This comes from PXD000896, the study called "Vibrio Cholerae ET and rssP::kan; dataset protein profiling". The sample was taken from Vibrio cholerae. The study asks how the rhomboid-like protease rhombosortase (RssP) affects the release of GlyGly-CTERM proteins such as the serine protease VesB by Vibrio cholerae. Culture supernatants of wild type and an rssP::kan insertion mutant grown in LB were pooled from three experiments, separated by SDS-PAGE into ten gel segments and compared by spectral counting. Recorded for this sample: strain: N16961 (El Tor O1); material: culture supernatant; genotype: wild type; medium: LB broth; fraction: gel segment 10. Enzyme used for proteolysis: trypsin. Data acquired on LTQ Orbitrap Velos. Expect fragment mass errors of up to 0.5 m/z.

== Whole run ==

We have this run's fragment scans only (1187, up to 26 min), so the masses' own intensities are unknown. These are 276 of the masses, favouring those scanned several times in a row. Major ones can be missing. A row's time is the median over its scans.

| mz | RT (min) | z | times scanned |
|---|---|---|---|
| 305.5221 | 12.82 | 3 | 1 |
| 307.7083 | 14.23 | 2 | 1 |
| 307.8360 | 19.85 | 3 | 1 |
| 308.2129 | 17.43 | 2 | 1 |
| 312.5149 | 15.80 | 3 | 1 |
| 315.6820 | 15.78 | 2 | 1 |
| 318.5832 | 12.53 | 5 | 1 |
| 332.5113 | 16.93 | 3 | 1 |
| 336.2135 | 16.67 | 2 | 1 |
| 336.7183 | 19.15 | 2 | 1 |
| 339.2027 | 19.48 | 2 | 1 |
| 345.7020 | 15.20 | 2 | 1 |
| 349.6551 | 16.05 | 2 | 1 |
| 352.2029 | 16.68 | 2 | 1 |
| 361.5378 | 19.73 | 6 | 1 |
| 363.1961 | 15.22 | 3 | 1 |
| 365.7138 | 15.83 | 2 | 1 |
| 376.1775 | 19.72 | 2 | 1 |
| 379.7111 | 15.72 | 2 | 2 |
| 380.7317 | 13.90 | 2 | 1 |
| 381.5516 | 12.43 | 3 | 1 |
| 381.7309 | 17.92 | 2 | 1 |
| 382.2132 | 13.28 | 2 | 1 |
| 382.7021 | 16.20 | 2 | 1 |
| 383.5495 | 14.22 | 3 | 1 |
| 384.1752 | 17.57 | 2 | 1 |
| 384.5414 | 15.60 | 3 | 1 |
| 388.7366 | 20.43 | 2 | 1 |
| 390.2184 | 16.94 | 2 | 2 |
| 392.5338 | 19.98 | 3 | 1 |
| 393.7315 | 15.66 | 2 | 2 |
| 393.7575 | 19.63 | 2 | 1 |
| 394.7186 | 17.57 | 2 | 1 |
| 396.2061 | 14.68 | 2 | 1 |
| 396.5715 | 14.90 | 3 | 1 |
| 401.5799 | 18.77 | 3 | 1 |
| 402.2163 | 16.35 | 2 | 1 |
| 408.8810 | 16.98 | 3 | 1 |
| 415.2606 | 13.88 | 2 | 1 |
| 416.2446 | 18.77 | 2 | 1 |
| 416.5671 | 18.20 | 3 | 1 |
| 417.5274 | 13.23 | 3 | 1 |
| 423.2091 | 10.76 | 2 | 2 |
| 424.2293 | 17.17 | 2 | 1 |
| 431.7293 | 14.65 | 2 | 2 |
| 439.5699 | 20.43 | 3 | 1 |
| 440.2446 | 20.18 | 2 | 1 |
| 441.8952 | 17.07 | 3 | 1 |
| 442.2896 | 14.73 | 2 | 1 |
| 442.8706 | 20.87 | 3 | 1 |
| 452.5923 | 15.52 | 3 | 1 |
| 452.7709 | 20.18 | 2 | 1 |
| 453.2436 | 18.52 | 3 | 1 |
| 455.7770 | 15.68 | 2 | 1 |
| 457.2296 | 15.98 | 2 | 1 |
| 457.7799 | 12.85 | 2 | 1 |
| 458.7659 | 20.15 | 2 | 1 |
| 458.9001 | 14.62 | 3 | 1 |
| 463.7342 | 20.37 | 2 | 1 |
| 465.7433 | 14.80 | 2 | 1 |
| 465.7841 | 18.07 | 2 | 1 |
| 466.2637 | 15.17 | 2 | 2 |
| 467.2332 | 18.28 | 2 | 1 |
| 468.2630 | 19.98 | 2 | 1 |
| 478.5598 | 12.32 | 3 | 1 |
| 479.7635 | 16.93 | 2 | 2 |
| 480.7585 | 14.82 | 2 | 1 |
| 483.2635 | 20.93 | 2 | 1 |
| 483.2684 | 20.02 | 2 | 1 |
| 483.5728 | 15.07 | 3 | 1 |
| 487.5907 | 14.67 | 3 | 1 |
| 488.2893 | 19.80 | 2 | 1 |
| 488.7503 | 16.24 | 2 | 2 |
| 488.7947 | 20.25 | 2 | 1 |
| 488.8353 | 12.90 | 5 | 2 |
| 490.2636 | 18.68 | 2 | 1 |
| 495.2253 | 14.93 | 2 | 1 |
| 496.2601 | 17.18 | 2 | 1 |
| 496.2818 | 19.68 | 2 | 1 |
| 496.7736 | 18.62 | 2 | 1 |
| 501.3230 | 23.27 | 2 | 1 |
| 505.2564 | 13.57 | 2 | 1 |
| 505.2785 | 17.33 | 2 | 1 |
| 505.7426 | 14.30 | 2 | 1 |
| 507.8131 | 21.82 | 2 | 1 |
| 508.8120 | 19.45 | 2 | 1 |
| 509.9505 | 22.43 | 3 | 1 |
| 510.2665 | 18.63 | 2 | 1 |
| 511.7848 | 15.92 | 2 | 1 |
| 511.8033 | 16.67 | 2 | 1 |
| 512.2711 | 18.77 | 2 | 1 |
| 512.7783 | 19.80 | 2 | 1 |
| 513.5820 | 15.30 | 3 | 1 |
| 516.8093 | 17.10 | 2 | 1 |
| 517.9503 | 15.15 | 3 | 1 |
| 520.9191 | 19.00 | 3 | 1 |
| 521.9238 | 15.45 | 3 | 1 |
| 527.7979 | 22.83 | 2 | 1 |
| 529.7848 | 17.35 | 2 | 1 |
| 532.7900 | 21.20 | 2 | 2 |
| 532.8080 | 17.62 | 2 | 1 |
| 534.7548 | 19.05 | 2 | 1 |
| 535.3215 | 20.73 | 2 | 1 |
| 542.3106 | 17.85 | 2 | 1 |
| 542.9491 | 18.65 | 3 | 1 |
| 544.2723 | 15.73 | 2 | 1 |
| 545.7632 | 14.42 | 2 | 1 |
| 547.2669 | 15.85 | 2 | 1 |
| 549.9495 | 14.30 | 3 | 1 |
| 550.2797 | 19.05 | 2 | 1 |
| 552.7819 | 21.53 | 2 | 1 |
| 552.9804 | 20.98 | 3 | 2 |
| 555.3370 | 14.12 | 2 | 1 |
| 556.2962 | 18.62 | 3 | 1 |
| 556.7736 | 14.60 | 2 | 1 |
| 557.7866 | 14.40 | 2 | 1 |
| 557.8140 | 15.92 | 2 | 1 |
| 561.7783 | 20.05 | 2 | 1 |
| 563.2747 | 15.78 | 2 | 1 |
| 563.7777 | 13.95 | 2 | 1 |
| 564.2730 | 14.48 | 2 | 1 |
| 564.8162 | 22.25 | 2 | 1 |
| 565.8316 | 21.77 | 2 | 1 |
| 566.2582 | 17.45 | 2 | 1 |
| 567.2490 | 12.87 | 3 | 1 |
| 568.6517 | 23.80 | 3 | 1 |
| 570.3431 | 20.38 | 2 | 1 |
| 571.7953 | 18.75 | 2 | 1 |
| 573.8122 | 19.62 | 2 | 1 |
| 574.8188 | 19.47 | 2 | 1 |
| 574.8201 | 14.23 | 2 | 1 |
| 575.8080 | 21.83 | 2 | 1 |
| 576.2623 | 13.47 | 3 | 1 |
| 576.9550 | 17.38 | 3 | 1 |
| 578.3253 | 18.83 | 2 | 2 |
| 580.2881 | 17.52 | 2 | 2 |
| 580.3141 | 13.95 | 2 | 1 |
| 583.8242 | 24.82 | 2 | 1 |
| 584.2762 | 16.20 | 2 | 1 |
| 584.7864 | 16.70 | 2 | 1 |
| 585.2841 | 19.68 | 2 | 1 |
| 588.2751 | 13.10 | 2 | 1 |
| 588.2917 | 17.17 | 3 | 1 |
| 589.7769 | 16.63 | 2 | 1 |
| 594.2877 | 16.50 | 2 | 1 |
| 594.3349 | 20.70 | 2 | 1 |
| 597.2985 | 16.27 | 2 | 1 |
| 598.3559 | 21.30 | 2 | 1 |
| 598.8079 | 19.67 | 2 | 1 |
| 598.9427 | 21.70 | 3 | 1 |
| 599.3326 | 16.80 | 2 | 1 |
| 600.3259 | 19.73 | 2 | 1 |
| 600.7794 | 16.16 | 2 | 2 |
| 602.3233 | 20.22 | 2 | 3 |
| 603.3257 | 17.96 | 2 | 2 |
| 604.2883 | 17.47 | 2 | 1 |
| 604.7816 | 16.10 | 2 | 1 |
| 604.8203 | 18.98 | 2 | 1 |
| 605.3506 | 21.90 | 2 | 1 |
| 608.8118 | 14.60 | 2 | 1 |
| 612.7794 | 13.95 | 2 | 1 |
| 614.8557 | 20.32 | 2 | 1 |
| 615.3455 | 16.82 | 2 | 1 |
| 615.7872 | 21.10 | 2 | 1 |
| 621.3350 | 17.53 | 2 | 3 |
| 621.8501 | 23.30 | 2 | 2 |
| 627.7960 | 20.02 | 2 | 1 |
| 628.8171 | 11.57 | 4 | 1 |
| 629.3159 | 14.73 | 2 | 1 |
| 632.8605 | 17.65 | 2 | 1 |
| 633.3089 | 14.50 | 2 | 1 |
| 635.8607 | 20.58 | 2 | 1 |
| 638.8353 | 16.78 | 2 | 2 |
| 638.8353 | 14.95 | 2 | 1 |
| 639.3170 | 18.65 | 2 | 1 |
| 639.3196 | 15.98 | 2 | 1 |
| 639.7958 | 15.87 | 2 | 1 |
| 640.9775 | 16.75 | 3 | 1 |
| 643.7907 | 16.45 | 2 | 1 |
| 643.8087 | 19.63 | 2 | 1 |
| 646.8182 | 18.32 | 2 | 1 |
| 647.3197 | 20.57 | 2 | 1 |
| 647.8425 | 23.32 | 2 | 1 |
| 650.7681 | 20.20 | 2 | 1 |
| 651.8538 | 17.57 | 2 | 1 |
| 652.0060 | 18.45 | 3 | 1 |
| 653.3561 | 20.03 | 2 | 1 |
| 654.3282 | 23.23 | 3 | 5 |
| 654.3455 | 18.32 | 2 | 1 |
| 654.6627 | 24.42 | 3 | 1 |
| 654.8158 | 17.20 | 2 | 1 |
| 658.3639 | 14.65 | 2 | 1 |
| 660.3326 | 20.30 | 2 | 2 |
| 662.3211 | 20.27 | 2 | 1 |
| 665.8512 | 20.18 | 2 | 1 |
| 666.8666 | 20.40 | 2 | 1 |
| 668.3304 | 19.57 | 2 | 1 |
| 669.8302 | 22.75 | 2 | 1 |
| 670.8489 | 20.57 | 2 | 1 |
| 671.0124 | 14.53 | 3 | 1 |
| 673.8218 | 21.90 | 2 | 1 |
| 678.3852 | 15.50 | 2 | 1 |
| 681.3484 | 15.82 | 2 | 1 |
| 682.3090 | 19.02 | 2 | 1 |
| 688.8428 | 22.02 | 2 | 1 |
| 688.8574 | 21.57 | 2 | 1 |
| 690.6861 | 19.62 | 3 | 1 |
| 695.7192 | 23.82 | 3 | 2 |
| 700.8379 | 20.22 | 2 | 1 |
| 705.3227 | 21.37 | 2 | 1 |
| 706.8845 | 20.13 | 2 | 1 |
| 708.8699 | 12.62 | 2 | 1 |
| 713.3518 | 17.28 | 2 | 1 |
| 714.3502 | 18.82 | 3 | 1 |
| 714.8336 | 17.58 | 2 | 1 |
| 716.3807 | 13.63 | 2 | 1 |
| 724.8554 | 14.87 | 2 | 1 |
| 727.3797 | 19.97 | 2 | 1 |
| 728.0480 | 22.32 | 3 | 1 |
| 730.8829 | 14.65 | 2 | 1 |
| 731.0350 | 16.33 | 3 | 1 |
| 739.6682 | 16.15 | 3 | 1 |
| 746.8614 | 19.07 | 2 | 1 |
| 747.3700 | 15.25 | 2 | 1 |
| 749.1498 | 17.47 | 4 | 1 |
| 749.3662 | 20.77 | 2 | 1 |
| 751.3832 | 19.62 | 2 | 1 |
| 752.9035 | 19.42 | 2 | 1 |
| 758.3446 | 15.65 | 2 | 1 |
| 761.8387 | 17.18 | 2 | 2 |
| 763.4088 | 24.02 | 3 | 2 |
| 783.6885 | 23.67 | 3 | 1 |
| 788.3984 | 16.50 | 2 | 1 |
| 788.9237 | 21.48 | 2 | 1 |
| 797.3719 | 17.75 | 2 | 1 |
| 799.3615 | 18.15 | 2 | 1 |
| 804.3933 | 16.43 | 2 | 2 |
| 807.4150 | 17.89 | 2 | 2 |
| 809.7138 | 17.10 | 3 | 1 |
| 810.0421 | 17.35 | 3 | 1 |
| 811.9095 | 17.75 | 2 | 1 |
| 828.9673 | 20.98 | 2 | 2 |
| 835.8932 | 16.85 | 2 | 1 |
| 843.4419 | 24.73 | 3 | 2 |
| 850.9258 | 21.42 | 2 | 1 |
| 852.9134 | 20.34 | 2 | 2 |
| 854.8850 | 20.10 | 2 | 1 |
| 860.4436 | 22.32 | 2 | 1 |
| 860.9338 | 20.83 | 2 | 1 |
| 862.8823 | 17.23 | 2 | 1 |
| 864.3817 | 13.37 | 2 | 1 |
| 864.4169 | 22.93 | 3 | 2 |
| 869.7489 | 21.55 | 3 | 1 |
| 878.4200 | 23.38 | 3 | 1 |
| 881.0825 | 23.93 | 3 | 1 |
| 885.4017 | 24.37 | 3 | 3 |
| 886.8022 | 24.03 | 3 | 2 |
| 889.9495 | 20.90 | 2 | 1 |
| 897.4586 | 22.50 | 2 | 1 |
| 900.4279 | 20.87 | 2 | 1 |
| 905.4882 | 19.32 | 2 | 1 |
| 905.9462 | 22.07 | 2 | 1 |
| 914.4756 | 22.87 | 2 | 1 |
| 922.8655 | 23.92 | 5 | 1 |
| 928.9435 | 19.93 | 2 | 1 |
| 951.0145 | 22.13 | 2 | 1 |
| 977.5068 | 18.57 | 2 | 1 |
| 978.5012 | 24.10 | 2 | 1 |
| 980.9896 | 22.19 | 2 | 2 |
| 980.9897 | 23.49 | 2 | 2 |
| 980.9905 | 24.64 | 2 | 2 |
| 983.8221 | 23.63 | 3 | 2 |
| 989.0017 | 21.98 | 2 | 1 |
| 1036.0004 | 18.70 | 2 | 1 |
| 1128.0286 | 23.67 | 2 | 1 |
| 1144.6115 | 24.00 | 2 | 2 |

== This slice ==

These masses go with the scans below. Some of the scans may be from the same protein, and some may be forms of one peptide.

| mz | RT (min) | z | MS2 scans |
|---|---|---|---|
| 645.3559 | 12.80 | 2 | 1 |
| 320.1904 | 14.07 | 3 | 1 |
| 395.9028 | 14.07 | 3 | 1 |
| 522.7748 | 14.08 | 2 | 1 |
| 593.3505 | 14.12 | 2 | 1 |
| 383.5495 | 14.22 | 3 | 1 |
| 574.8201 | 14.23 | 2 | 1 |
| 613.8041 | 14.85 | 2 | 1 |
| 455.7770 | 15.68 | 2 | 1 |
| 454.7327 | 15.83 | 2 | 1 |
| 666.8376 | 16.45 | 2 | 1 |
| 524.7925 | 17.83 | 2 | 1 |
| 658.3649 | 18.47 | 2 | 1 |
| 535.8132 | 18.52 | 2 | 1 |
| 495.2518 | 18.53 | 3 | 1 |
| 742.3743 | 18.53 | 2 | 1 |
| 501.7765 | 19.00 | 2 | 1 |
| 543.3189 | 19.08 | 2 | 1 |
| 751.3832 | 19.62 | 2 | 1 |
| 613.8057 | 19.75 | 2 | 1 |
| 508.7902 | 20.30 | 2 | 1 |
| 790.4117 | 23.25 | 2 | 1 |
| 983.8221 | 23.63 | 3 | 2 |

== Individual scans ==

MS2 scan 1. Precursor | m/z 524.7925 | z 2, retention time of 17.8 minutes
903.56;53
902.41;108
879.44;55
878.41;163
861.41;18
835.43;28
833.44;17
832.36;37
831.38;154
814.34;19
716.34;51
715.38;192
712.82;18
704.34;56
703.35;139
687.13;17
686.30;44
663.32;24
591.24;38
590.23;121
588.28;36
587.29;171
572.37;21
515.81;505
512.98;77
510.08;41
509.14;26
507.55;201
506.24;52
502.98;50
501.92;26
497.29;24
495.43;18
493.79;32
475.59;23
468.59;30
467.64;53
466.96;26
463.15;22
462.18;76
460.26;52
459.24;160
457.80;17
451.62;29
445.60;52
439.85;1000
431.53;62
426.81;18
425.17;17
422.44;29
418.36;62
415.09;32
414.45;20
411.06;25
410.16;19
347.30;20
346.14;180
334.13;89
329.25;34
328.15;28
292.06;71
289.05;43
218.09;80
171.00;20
Rank 1: GIYQQIQAK [almost certain]
Ion assignments:
218.09  y2
328.15  y3-H2O
334.13  b3
346.14  y3
439.85  y7 2+
459.24  y4
460.26  y4 isotope
462.18  b4
463.15  b4 isotope
515.81  precursor-H2O 2+
587.29  y5
588.28  y5 isotope
590.23  b5
591.24  b5 isotope
686.30  b6-NH3
687.13  b6-NH3 isotope
703.35  b6
704.34  b6 isotope
715.38  y6
716.34  y6 isotope
831.38  b7
832.36  b7 isotope
878.41  y7
879.44  y7 isotope
902.41  b8
903.56  b8 isotope

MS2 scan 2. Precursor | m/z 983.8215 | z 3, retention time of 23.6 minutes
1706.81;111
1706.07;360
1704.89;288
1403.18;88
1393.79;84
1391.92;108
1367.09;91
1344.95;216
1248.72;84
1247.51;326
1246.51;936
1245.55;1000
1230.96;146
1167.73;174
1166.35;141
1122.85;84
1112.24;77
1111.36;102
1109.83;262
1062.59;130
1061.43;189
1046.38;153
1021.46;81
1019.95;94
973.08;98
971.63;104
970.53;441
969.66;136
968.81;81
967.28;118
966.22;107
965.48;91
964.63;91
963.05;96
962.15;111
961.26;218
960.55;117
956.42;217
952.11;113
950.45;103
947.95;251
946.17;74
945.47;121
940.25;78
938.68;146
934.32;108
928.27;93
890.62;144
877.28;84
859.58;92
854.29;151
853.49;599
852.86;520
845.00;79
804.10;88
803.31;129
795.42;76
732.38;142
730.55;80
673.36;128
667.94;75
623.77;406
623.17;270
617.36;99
Rank 1: LGLAYVIEMANAGSSQVPDDSVLQDGTAK [highly likely]
Ion assignments:
617.36  b6
623.77  b12 2+ or y12 2+
732.38  y7
803.31  b16 2+
852.86  b17 2+ or y17 2+
859.58  b8
1046.38  y21 2+
1061.43  b10
1062.59  b10 isotope
1109.83  b22 2+
1166.35  b23 2+
1245.55  y12
1246.51  y12 isotope
1367.09  b27 2+
1704.89  b17
1706.07  b17 isotope

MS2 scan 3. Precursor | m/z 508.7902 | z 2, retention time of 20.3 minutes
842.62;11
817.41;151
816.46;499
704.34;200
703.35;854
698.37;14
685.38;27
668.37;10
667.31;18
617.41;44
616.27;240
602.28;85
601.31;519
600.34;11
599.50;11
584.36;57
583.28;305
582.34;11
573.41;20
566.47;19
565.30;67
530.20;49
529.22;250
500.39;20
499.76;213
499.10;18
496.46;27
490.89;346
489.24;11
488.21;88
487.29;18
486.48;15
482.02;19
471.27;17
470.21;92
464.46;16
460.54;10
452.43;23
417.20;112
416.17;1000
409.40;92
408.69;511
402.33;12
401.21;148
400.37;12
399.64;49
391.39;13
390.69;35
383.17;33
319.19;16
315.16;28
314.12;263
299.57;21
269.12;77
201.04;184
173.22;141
Rank 1: SLISSLPGSR [almost certain]
Ion assignments:
173.22  a2
201.04  b2
299.57  y6-H2O 2+
314.12  b3
383.17  b4-H2O
399.64  y8-H2O 2+
401.21  b4
402.33  b4 isotope
408.69  y8 2+
416.17  y4
417.20  y4 isotope
470.21  b5-H2O
471.27  b5-H2O isotope
488.21  b5
489.24  b5 isotope
499.76  precursor-H2O 2+
529.22  y5
530.20  y5 isotope
583.28  b6-H2O
584.36  b6-H2O isotope
601.31  b6
602.28  b6 isotope
616.27  y6
617.41  y6 isotope
685.38  y7-H2O
703.35  y7
704.34  y7 isotope
816.46  y8
817.41  y8 isotope

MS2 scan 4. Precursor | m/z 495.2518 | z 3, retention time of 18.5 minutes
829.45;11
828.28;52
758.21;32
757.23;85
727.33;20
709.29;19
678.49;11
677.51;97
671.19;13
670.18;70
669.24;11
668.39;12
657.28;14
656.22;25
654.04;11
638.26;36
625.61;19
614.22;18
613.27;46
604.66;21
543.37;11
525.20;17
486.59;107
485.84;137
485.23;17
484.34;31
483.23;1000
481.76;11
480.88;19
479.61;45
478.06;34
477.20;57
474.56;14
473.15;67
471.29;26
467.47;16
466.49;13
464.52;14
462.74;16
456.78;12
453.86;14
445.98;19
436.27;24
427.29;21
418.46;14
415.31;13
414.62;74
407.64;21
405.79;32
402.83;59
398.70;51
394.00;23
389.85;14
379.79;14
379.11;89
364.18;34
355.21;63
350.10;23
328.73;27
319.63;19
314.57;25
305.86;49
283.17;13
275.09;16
Rank 1: EKWVIASGDTYSK [almost certain]
Ion assignments:
364.18  b6 2+
379.11  y7 2+ or y3-H2O
407.64  b7 2+
414.62  y8 2+
436.27  b8 2+
471.29  y9 2+
613.27  y5
614.22  y5 isotope
638.26  b5-H2O
656.22  b5
657.28  b5 isotope
670.18  y6
671.19  y6 isotope
677.51  y12 2+
757.23  y7
758.21  y7 isotope
828.28  y8
829.45  y8 isotope

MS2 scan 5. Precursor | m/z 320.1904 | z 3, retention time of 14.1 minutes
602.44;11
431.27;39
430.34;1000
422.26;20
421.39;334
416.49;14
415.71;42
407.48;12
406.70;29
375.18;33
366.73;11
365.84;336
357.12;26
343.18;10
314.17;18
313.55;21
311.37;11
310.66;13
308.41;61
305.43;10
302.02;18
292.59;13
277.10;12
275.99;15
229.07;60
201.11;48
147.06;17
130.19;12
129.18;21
Rank 1: VENIKVEK [almost certain]
Ion assignments:
129.18  y1-H2O
201.11  a2
229.07  b2
365.84  y6 2+
375.18  y3
406.70  b7 2+
421.39  y7-H2O 2+
430.34  y7 2+

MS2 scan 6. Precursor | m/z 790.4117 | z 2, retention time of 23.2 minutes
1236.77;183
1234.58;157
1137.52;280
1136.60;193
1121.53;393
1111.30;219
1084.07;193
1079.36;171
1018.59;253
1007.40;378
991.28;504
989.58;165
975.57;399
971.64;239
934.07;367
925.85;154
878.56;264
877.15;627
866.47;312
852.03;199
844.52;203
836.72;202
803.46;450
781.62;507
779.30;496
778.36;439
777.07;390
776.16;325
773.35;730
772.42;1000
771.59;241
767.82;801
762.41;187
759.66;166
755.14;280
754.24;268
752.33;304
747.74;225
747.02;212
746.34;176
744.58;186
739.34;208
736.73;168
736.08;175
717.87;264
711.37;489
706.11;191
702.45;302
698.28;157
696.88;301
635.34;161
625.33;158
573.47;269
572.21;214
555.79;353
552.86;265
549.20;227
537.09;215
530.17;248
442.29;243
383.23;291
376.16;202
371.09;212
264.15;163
Rank 1: SVALMAYAAEEVGLR [almost certain]
Ion assignments:
371.09  b4
573.47  y5 or b6
702.45  y6
747.02  y14 2+
781.62  precursor-H2O 2+
844.52  y8
878.56  b9
989.58  b10-H2O or y9-H2O
1007.40  y9 or b10
1136.60  b11

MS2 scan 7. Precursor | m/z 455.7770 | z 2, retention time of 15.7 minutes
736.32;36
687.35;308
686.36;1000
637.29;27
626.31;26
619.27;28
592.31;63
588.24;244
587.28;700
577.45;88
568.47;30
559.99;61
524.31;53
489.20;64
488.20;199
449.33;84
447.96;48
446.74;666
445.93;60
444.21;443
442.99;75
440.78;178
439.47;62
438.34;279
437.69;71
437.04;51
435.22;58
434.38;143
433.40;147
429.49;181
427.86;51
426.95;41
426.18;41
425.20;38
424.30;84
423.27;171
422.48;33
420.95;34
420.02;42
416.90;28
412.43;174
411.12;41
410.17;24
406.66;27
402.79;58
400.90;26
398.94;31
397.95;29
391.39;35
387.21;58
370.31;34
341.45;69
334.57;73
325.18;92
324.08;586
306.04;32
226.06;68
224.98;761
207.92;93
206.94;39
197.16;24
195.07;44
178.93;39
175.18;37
Rank 1: SHVVTIVR [almost certain]
Ion assignments:
206.94  b2-H2O
224.98  b2
306.04  b3-H2O
324.08  b3
387.21  y3
412.43  y7 2+
423.27  b4
446.74  precursor-H2O 2+
488.20  y4
489.20  y4 isotope
524.31  b5
587.28  y5
588.24  y5 isotope
619.27  b6-H2O
637.29  b6
686.36  y6
687.35  y6 isotope
736.32  b7

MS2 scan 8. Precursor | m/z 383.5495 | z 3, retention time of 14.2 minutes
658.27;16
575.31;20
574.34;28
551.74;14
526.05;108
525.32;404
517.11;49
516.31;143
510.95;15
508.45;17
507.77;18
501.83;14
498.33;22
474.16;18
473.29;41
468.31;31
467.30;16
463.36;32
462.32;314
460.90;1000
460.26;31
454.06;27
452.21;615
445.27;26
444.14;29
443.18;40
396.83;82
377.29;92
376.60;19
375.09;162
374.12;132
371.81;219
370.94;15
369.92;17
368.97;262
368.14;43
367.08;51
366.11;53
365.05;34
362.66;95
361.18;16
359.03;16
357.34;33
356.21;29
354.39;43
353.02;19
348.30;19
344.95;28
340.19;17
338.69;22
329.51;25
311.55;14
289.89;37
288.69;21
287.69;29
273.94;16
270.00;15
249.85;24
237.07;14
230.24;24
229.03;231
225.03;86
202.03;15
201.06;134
Rank 1: VEQSMTVVKK [almost certain]
Ion assignments:
201.06  a2
229.03  b2
287.69  y5 2+
356.21  y3-H2O
374.12  y3
396.83  y7 2+
460.90  y8 2+
473.29  y4
474.16  y4 isotope
516.31  y9-H2O 2+
525.32  y9 2+
574.34  y5

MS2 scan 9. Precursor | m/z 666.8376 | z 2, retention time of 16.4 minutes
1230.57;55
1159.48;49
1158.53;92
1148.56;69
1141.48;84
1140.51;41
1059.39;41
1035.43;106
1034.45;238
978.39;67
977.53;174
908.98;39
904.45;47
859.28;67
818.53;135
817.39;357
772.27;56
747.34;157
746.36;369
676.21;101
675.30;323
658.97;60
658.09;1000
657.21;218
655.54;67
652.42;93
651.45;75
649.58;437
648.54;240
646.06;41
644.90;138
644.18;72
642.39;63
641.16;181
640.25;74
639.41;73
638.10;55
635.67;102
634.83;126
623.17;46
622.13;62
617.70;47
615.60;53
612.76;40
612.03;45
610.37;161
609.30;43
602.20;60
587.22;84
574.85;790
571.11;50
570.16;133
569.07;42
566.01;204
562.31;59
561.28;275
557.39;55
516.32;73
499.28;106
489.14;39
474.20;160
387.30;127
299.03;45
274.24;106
Rank 1: LANGC[+57.0215]AANSSLVR [almost certain]
Ion assignments:
274.24  y2
299.03  b3
387.30  y3
474.20  y4
499.28  b5-NH3
516.32  b5
561.28  y5
562.31  y5 isotope
570.16  b6-NH3
571.11  b6-NH3 isotope
574.85  y11 2+
587.22  b6
610.37  y12 2+
640.25  b7-H2O
641.16  b7-NH3
658.09  precursor-H2O 2+
675.30  y6
676.21  y6 isotope
746.36  y7
747.34  y7 isotope
772.27  b8
817.39  y8
818.53  y8 isotope
859.28  b9
977.53  y9
978.39  y9 isotope
1034.45  y10
1035.43  y10 isotope
1059.39  b11
1140.51  b12-H2O
1141.48  b12-NH3
1148.56  y11
1158.53  b12
1159.48  b12 isotope

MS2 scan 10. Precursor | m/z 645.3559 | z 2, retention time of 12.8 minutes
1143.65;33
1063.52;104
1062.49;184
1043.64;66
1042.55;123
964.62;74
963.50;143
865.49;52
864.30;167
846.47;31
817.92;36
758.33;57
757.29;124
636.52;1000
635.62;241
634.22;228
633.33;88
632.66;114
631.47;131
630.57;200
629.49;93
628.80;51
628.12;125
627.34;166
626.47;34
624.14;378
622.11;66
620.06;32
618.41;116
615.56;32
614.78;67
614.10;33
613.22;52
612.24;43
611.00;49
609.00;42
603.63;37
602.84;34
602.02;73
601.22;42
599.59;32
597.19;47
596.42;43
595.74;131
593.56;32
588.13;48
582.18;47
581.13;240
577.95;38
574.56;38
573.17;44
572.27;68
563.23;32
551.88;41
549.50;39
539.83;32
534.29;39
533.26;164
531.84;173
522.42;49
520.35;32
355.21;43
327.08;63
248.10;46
Rank 1: VKVVSEDRETK [almost certain]
Ion assignments:
248.10  y2
327.08  b3
531.84  y9 2+
533.26  y4
534.29  y4 isotope
595.74  y10 2+
636.52  precursor-H2O 2+
757.29  b7
758.33  b7 isotope
864.30  y7
865.49  y7 isotope
963.50  y8
964.62  y8 isotope
1042.55  b9
1043.64  b9 isotope
1062.49  y9
1063.52  y9 isotope
1143.65  b10

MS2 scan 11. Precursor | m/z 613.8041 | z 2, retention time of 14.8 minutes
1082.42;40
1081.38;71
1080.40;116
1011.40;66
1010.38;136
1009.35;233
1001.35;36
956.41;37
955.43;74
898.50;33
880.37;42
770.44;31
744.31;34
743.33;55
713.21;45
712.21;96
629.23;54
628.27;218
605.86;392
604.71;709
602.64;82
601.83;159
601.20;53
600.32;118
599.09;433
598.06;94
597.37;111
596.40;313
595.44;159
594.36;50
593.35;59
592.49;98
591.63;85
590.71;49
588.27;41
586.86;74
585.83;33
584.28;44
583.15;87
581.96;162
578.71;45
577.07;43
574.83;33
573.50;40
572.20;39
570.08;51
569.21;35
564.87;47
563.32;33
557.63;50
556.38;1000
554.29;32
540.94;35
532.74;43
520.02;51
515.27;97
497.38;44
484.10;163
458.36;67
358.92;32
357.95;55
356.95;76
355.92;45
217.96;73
Rank 1: DRPDDIPAEAK [almost certain]
Ion assignments:
217.96  y2
484.10  b4
515.27  y5
556.38  y10 2+
599.09  b5
604.71  precursor-H2O 2+
628.27  y6
629.23  y6 isotope
712.21  b6
713.21  b6 isotope
743.33  y7
744.31  y7 isotope
880.37  b8
955.43  y9
956.41  y9 isotope
1009.35  b9
1010.38  b9 isotope
1080.40  b10
1081.38  b10 isotope

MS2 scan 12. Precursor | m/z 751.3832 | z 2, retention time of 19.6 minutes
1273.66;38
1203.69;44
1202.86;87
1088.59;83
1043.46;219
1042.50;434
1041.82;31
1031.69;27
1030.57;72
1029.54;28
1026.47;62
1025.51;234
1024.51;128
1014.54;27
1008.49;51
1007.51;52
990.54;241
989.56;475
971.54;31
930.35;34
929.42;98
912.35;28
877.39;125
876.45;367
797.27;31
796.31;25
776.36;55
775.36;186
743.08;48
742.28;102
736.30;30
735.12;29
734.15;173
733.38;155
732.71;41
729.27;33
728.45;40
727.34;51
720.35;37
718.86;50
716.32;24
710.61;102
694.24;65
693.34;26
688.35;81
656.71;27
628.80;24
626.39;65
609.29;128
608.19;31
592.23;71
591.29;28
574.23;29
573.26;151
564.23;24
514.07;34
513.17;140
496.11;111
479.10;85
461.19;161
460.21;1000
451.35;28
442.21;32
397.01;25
Rank 1: NGGANVLTSDIPTSR [almost certain]
Ion assignments:
442.21  y4-H2O
460.21  y4
461.19  y4 isotope
496.11  b6-NH3
513.17  b6
514.07  b6 isotope
573.26  y5
574.23  y5 isotope
609.29  b7-NH3
626.39  b7
688.35  y6
727.34  b8
742.28  precursor-H2O 2+
775.36  y7
776.36  y7 isotope
796.31  b9-H2O
797.27  b9-NH3
876.45  y8
877.39  y8 isotope
912.35  b10-NH3
929.42  b10
930.35  b10 isotope
971.54  y9-H2O
989.56  y9
990.54  y9 isotope
1014.54  a11
1024.51  b11-H2O
1025.51  b11-NH3
1026.47  b11-NH3 isotope
1042.50  b11
1043.46  b11 isotope
1088.59  y10
1273.66  y12

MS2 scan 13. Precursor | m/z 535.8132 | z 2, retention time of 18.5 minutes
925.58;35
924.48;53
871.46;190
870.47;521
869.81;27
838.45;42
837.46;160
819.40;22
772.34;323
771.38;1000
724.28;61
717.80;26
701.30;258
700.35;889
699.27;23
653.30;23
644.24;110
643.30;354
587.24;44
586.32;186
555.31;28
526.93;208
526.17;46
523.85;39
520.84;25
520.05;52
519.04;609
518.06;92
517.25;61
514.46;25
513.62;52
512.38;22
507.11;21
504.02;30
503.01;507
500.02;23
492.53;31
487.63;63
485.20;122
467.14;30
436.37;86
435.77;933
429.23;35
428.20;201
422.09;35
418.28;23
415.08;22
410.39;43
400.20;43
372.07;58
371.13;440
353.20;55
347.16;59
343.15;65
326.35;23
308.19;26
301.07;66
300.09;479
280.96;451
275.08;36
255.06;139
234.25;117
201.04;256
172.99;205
Rank 1: SLVAGGPAALSK [almost certain]
Ion assignments:
172.99  a2
201.04  b2
234.25  y2
300.09  b3
343.15  a4
347.16  y3
353.20  b4-H2O
371.13  b4
372.07  b4 isotope
418.28  y4
428.20  b5
429.23  b5 isotope
435.77  y10 2+
467.14  b6-H2O
485.20  b6
526.93  precursor-H2O 2+
586.32  y6
587.24  y6 isotope
643.30  y7
644.24  y7 isotope
653.30  b8
700.35  y8
701.30  y8 isotope
724.28  b9
771.38  y9
772.34  y9 isotope
819.40  b10-H2O
837.46  b10
838.45  b10 isotope
870.47  y10
871.46  y10 isotope
924.48  b11
925.58  b11 isotope

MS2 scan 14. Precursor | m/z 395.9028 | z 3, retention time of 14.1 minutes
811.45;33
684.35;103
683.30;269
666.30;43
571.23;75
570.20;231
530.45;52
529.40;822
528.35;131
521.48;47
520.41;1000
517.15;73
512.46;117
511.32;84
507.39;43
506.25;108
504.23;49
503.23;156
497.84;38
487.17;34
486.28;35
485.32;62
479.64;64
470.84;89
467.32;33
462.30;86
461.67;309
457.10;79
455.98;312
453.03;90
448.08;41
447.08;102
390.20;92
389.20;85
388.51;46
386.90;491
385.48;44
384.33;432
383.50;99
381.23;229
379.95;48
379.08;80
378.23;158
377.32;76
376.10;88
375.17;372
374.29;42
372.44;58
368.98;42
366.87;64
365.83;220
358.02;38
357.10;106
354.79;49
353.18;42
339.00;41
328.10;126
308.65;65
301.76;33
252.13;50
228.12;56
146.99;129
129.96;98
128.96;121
Compared with scan 5, the neutral mass is about 227.14 Da heavier. Recurring here: that scan's y3 and y6 2+. Shifted by that mass, divided by the ion's charge: that scan's b7 2+ to 520.41 (b9 2+ here).
Rank 1: ARVENIKVEK [almost certain]
Ion assignments:
128.96  y1-H2O
146.99  y1
228.12  b2
252.13  y4 2+
308.65  y5 2+
365.83  y6 2+
375.17  y3
376.10  y3 isotope
390.20  precursor-H2O 3+
455.98  b8 2+
470.84  y8-H2O 2+
479.64  y8 2+
485.32  y4-H2O
503.23  y4
504.23  y4 isotope
511.32  b9-H2O 2+
520.41  b9 2+
570.20  b5
571.23  b5 isotope
666.30  b6-NH3
683.30  b6
684.35  b6 isotope
811.45  b7

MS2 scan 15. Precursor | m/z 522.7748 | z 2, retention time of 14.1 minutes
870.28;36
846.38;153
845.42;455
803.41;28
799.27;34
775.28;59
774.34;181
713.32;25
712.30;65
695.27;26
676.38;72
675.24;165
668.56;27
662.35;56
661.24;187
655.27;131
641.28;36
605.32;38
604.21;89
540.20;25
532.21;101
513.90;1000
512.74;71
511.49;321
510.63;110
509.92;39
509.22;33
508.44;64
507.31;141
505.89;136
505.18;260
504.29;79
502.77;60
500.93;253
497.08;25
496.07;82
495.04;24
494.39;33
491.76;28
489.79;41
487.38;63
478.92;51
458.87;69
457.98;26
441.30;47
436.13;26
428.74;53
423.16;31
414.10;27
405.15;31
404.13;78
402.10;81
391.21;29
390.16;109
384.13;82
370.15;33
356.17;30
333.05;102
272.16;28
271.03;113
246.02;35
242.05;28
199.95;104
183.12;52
Rank 1: AQALEQASAR [almost certain]
Ion assignments:
183.12  b2-NH3
199.95  b2
246.02  y2
271.03  b3
333.05  y3
356.17  a4
384.13  b4
404.13  y4
423.16  y8 2+
496.07  b5-NH3
497.08  b5-NH3 isotope
513.90  precursor-H2O 2+
532.21  y5
641.28  b6
661.24  y6
662.35  y6 isotope
695.27  b7-NH3
712.30  b7
713.32  b7 isotope
774.34  y7
775.28  y7 isotope
799.27  b8
845.42  y8
846.38  y8 isotope
870.28  b9

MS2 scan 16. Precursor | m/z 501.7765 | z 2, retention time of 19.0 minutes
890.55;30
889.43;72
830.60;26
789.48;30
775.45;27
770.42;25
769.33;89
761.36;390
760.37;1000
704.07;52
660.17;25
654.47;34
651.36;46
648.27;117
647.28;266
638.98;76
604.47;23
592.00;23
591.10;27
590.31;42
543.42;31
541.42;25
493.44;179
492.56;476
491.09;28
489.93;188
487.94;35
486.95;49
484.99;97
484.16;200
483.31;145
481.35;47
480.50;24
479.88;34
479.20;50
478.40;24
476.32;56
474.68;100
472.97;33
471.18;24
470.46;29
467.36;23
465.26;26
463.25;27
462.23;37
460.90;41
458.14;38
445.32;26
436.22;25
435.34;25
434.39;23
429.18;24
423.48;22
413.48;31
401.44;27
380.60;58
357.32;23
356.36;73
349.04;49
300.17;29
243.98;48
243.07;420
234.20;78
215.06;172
Rank 1: IEIGQLDSK [almost certain]
Ion assignments:
215.06  a2
234.20  y2
243.07  b2
349.04  y3
462.23  y4
492.56  precursor-H2O 2+
590.31  y5
647.28  y6
648.27  y6 isotope
654.47  b6
760.37  y7
761.36  y7 isotope
769.33  b7
770.42  b7 isotope
889.43  y8
890.55  y8 isotope

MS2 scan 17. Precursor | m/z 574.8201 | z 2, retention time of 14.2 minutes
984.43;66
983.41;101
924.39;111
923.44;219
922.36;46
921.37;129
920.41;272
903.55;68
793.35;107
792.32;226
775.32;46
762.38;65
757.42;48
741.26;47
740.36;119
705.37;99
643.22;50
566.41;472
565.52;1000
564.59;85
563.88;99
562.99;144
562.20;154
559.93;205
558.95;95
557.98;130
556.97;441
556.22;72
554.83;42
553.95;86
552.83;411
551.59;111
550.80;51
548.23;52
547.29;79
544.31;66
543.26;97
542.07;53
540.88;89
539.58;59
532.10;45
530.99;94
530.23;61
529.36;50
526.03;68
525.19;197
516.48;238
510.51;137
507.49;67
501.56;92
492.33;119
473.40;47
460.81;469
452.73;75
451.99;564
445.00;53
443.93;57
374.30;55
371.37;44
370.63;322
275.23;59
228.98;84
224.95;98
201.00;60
Same neutral mass as scan 8, in a different charge state and at about the same time. Shared peaks include scan 8's b2, y3, y4, y8 2+ and y9 2+.
Rank 1: VEQSMTVVKK [almost certain]
Ion assignments:
201.00  a2
228.98  b2
275.23  y2
374.30  y3
443.93  b4
460.81  y8 2+
473.40  y4
525.19  y9 2+
556.22  y5-H2O
565.52  precursor-H2O 2+
705.37  y6
792.32  y7
793.35  y7 isotope
903.55  y8-NH3
920.41  y8
921.37  y8 isotope

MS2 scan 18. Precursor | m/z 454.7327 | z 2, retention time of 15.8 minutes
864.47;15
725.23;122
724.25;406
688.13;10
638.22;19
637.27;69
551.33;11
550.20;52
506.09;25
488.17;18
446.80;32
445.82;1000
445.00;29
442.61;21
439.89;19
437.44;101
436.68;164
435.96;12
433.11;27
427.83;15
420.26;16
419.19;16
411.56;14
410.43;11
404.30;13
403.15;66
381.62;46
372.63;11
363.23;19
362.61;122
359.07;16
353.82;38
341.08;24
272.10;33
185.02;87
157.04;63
Rank 1: ALSSFNNR [almost certain]
Ion assignments:
185.02  b2
341.08  b4-H2O
362.61  y6 2+
403.15  y3
404.30  y3 isotope
445.82  precursor-H2O 2+
506.09  b5
550.20  y4
551.33  y4 isotope
637.27  y5
638.22  y5 isotope
724.25  y6
725.23  y6 isotope

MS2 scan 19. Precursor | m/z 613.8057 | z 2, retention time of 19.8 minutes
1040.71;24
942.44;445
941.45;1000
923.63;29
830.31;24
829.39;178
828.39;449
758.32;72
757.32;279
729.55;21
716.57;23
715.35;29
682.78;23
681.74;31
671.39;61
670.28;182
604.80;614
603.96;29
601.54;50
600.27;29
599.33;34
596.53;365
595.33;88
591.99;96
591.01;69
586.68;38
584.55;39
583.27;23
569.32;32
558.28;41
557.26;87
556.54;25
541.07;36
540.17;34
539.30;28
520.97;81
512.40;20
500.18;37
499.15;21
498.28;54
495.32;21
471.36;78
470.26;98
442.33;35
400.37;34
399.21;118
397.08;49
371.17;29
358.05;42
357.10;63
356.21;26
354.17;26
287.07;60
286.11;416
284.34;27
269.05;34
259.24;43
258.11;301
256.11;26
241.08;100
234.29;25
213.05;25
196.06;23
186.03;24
Against scan 4, the neutral mass is about 257.14 Da lighter. The peaks in common include scan 4's y6, y7 and y8. Moved by the same mass: that scan's b5 to 399.21 (b3 here).
Rank 1: WVIASGDTYSK [almost certain]
Ion assignments:
258.11  a2
286.11  b2
371.17  a3
399.21  b3
400.37  b3 isotope
442.33  a4
470.26  b4
498.28  y4
499.15  y4 isotope
520.97  y10 2+
539.30  b5-H2O
557.26  b5
558.28  b5 isotope
595.33  y5-H2O
604.80  precursor-H2O 2+
670.28  y6
671.39  y6 isotope
757.32  y7
758.32  y7 isotope
828.39  y8
829.39  y8 isotope
941.45  y9
942.44  y9 isotope

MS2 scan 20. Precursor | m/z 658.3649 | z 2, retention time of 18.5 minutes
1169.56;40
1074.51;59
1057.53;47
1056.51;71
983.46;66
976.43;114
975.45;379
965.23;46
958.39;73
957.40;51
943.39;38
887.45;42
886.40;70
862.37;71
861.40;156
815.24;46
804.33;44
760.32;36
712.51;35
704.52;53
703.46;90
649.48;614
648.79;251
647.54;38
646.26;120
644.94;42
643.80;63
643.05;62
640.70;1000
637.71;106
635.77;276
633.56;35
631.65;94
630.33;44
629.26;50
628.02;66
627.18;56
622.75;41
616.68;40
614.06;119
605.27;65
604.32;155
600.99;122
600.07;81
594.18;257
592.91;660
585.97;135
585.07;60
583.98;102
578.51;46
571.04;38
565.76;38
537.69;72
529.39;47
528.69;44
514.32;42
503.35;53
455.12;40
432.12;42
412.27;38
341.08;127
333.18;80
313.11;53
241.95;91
Rank 1: GALVNGTVTAVDAK [almost certain]
Ion assignments:
241.95  b3
313.11  a4
333.18  y3
341.08  b4
432.12  y4
455.12  b5
503.35  y5
594.18  y12 2+
604.32  y6
605.27  y6 isotope
649.48  precursor-H2O 2+
703.46  y7
704.52  y7 isotope
712.51  b8
804.33  y8
861.40  y9
862.37  y9 isotope
957.40  y10-H2O
958.39  y10-NH3
975.45  y10
976.43  y10 isotope
983.46  b11
1056.51  y11-H2O
1074.51  y11

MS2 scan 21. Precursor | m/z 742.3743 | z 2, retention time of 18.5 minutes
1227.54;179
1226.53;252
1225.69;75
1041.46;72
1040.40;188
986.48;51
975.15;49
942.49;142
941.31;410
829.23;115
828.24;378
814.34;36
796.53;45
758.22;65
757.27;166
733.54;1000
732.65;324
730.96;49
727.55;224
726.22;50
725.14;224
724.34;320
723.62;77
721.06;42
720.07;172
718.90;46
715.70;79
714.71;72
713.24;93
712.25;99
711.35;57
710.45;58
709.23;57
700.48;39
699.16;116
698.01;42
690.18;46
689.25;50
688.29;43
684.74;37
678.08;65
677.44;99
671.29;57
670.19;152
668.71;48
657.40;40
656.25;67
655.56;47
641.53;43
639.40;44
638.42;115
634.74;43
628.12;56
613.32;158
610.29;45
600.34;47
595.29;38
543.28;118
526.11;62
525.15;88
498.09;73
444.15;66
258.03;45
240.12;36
The same neutral mass as scan 4, at another charge and at about the same time. Recurring here: scan 4's b5, y5, y6, y7 and y8.
Rank 1: EKWVIASGDTYSK [almost certain]
Ion assignments:
240.12  b2-H2O
258.03  b2
444.15  b3
498.09  y4
525.15  b4-H2O
543.28  b4
595.29  y5-H2O
613.32  y5
638.42  b5-H2O
656.25  b5
670.19  y6
671.29  y6 isotope
709.23  b6-H2O
710.45  b6-NH3
727.55  b6
733.54  precursor-H2O 2+
757.27  y7
758.22  y7 isotope
814.34  b7
828.24  y8
829.23  y8 isotope
941.31  y9
942.49  y9 isotope
986.48  b9
1040.40  y10
1041.46  y10 isotope
1226.53  y11
1227.54  y11 isotope

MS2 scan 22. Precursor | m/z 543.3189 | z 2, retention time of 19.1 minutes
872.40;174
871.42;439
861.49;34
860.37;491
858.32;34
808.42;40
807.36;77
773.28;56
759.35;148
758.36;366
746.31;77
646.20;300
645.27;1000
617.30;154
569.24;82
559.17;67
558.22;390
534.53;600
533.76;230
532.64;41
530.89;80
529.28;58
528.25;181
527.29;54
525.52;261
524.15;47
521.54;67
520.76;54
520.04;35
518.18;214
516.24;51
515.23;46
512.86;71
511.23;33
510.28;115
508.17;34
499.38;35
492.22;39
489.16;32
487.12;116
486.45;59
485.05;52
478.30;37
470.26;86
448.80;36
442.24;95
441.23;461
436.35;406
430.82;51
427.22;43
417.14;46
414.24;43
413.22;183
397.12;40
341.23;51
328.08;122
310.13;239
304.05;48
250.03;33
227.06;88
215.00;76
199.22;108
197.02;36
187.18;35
Rank 1: ITLISPQGTR [almost certain]
Ion assignments:
197.02  b2-H2O
215.00  b2
310.13  b3-H2O
328.08  b3
413.22  a4
436.35  y8 2+
441.23  b4
442.24  b4 isotope
510.28  b5-H2O
511.23  b5-H2O isotope
528.25  b5
529.28  b5 isotope
534.53  precursor-H2O 2+
558.22  y5
559.17  y5 isotope
645.27  y6
646.20  y6 isotope
758.36  y7
759.35  y7 isotope
871.42  y8
872.40  y8 isotope

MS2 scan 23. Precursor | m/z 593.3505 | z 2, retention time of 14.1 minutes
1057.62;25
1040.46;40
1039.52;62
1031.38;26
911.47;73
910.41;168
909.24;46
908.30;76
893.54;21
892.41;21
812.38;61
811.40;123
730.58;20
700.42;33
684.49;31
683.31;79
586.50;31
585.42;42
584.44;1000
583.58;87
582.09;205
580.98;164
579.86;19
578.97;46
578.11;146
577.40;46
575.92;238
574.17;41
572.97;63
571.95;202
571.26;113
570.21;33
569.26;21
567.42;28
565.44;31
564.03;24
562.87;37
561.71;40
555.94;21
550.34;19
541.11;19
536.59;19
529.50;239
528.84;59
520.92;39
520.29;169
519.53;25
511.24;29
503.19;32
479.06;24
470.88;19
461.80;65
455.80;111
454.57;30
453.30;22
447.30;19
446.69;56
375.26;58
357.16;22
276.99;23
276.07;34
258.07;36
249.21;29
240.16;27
The same neutral mass as scan 14, at another charge and at about the same time. The peaks in common include scan 14's b5, b6, b7, b8 2+, b9 2+, y3 and y4.
Rank 1: ARVENIKVEK [almost certain]
Ion assignments:
258.07  y2-H2O
276.07  y2
375.26  y3
455.80  b8 2+
503.19  y4
520.29  b9 2+
570.21  b5
584.44  precursor-H2O 2+
683.31  b6
684.49  b6 isotope
811.40  b7
812.38  b7 isotope
892.41  b8-H2O
910.41  b8
911.47  b8 isotope
1039.52  b9
1040.46  b9 isotope

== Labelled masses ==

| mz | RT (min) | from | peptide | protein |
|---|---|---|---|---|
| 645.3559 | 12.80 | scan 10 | VKVVSEDRETK | CRM domain-containing protein (Q9KU88) |
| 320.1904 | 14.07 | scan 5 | VENIKVEK | ihfA |
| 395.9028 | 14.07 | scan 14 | ARVENIKVEK | ihfA |
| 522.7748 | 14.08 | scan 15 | AQALEQASAR | skp |
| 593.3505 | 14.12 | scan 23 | ARVENIKVEK | ihfA |
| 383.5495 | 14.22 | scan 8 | VEQSMTVVKK | RbmA-like FnIII domain-containing protein (A0A543Y6B0) |
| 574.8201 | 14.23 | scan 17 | VEQSMTVVKK | RbmA-like FnIII domain-containing protein (A0A543Y6B0) |
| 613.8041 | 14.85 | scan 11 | DRPDDIPAEAK | metJ |
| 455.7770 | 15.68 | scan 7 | SHVVTIVR | Carboxy terminal-processing peptidase (A0A5C9VVQ9) |
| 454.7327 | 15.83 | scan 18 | ALSSFNNR | Aminopeptidase (A0A395TYC6) |
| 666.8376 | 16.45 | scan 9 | LANGC[+57.0215]AANSSLVR | Trimethylamine-N-oxide reductase (A0A6N1SIL9) |
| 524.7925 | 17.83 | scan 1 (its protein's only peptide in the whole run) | GIYQQIQAK | ABC transporter substrate-binding protein (A0A5C9Q5B8) (rests on one peptide) |
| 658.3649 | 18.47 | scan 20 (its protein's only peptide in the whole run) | GALVNGTVTAVDAK | rpsA (rests on one peptide) |
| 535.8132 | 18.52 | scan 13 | SLVAGGPAALSK | Carboxy terminal-processing peptidase (A0A5C9VVQ9) |
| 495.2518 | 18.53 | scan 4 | EKWVIASGDTYSK | RbmA-like FnIII domain-containing protein (A0A543Y6B0) |
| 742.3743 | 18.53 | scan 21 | EKWVIASGDTYSK | RbmA-like FnIII domain-containing protein (A0A543Y6B0) |
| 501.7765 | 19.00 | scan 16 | IEIGQLDSK | skp |
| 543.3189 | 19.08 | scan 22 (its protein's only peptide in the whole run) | ITLISPQGTR | Proconvertase P-domain protein (A0A5C9SXJ4) (rests on one peptide) |
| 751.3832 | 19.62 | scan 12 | NGGANVLTSDIPTSR | Trimethylamine-N-oxide reductase (A0A6N1SIL9) |
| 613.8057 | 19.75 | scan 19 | WVIASGDTYSK | RbmA-like FnIII domain-containing protein (A0A543Y6B0) |
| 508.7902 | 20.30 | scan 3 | SLISSLPGSR | Aminopeptidase (A0A395TYC6) |
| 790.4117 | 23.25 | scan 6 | SVALMAYAAEEVGLR | Aminopeptidase (A0A395TYC6) |
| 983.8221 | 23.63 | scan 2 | LGLAYVIEMANAGSSQVPDDSVLQDGTAK | Aminopeptidase (A0A395TYC6) |

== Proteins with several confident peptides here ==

- Scans 2, 3, 6 and 18: 4 peptides of Aminopeptidase (BC353_11665, A0A395TYC6). These scans cover residues 131-138, 158-167, 245-259 and 381-409 of its 501 residues.
- Scans 4, 8, 17, 19 and 21: 3 peptides of RbmA-like FnIII domain-containing protein (FLM02_13040, A0A543Y6B0). These scans cover residues 220-232 and 262-271 of its 271 residues.
- Scans 5, 14 and 23: 2 peptides of Integration host factor subunit alpha (ihfA, Q9KSN4). These scans cover residues 89-98 of its 98 residues.
- Scans 7 and 13: 2 peptides of Carboxy terminal-processing peptidase (FXE67_06660, A0A5C9VVQ9). These scans cover residues 264-275 and 329-336 of its 665 residues.
- Scans 9 and 12: 2 peptides of Trimethylamine-N-oxide reductase (F0M16_02075, A0A6N1SIL9). These scans cover residues 768-795 of its 815 residues.
- Scans 15 and 16: 2 peptides of Chaperone protein Skp (skp, Q9KPW1). These scans cover residues 94-102 and 107-116 of its 169 residues.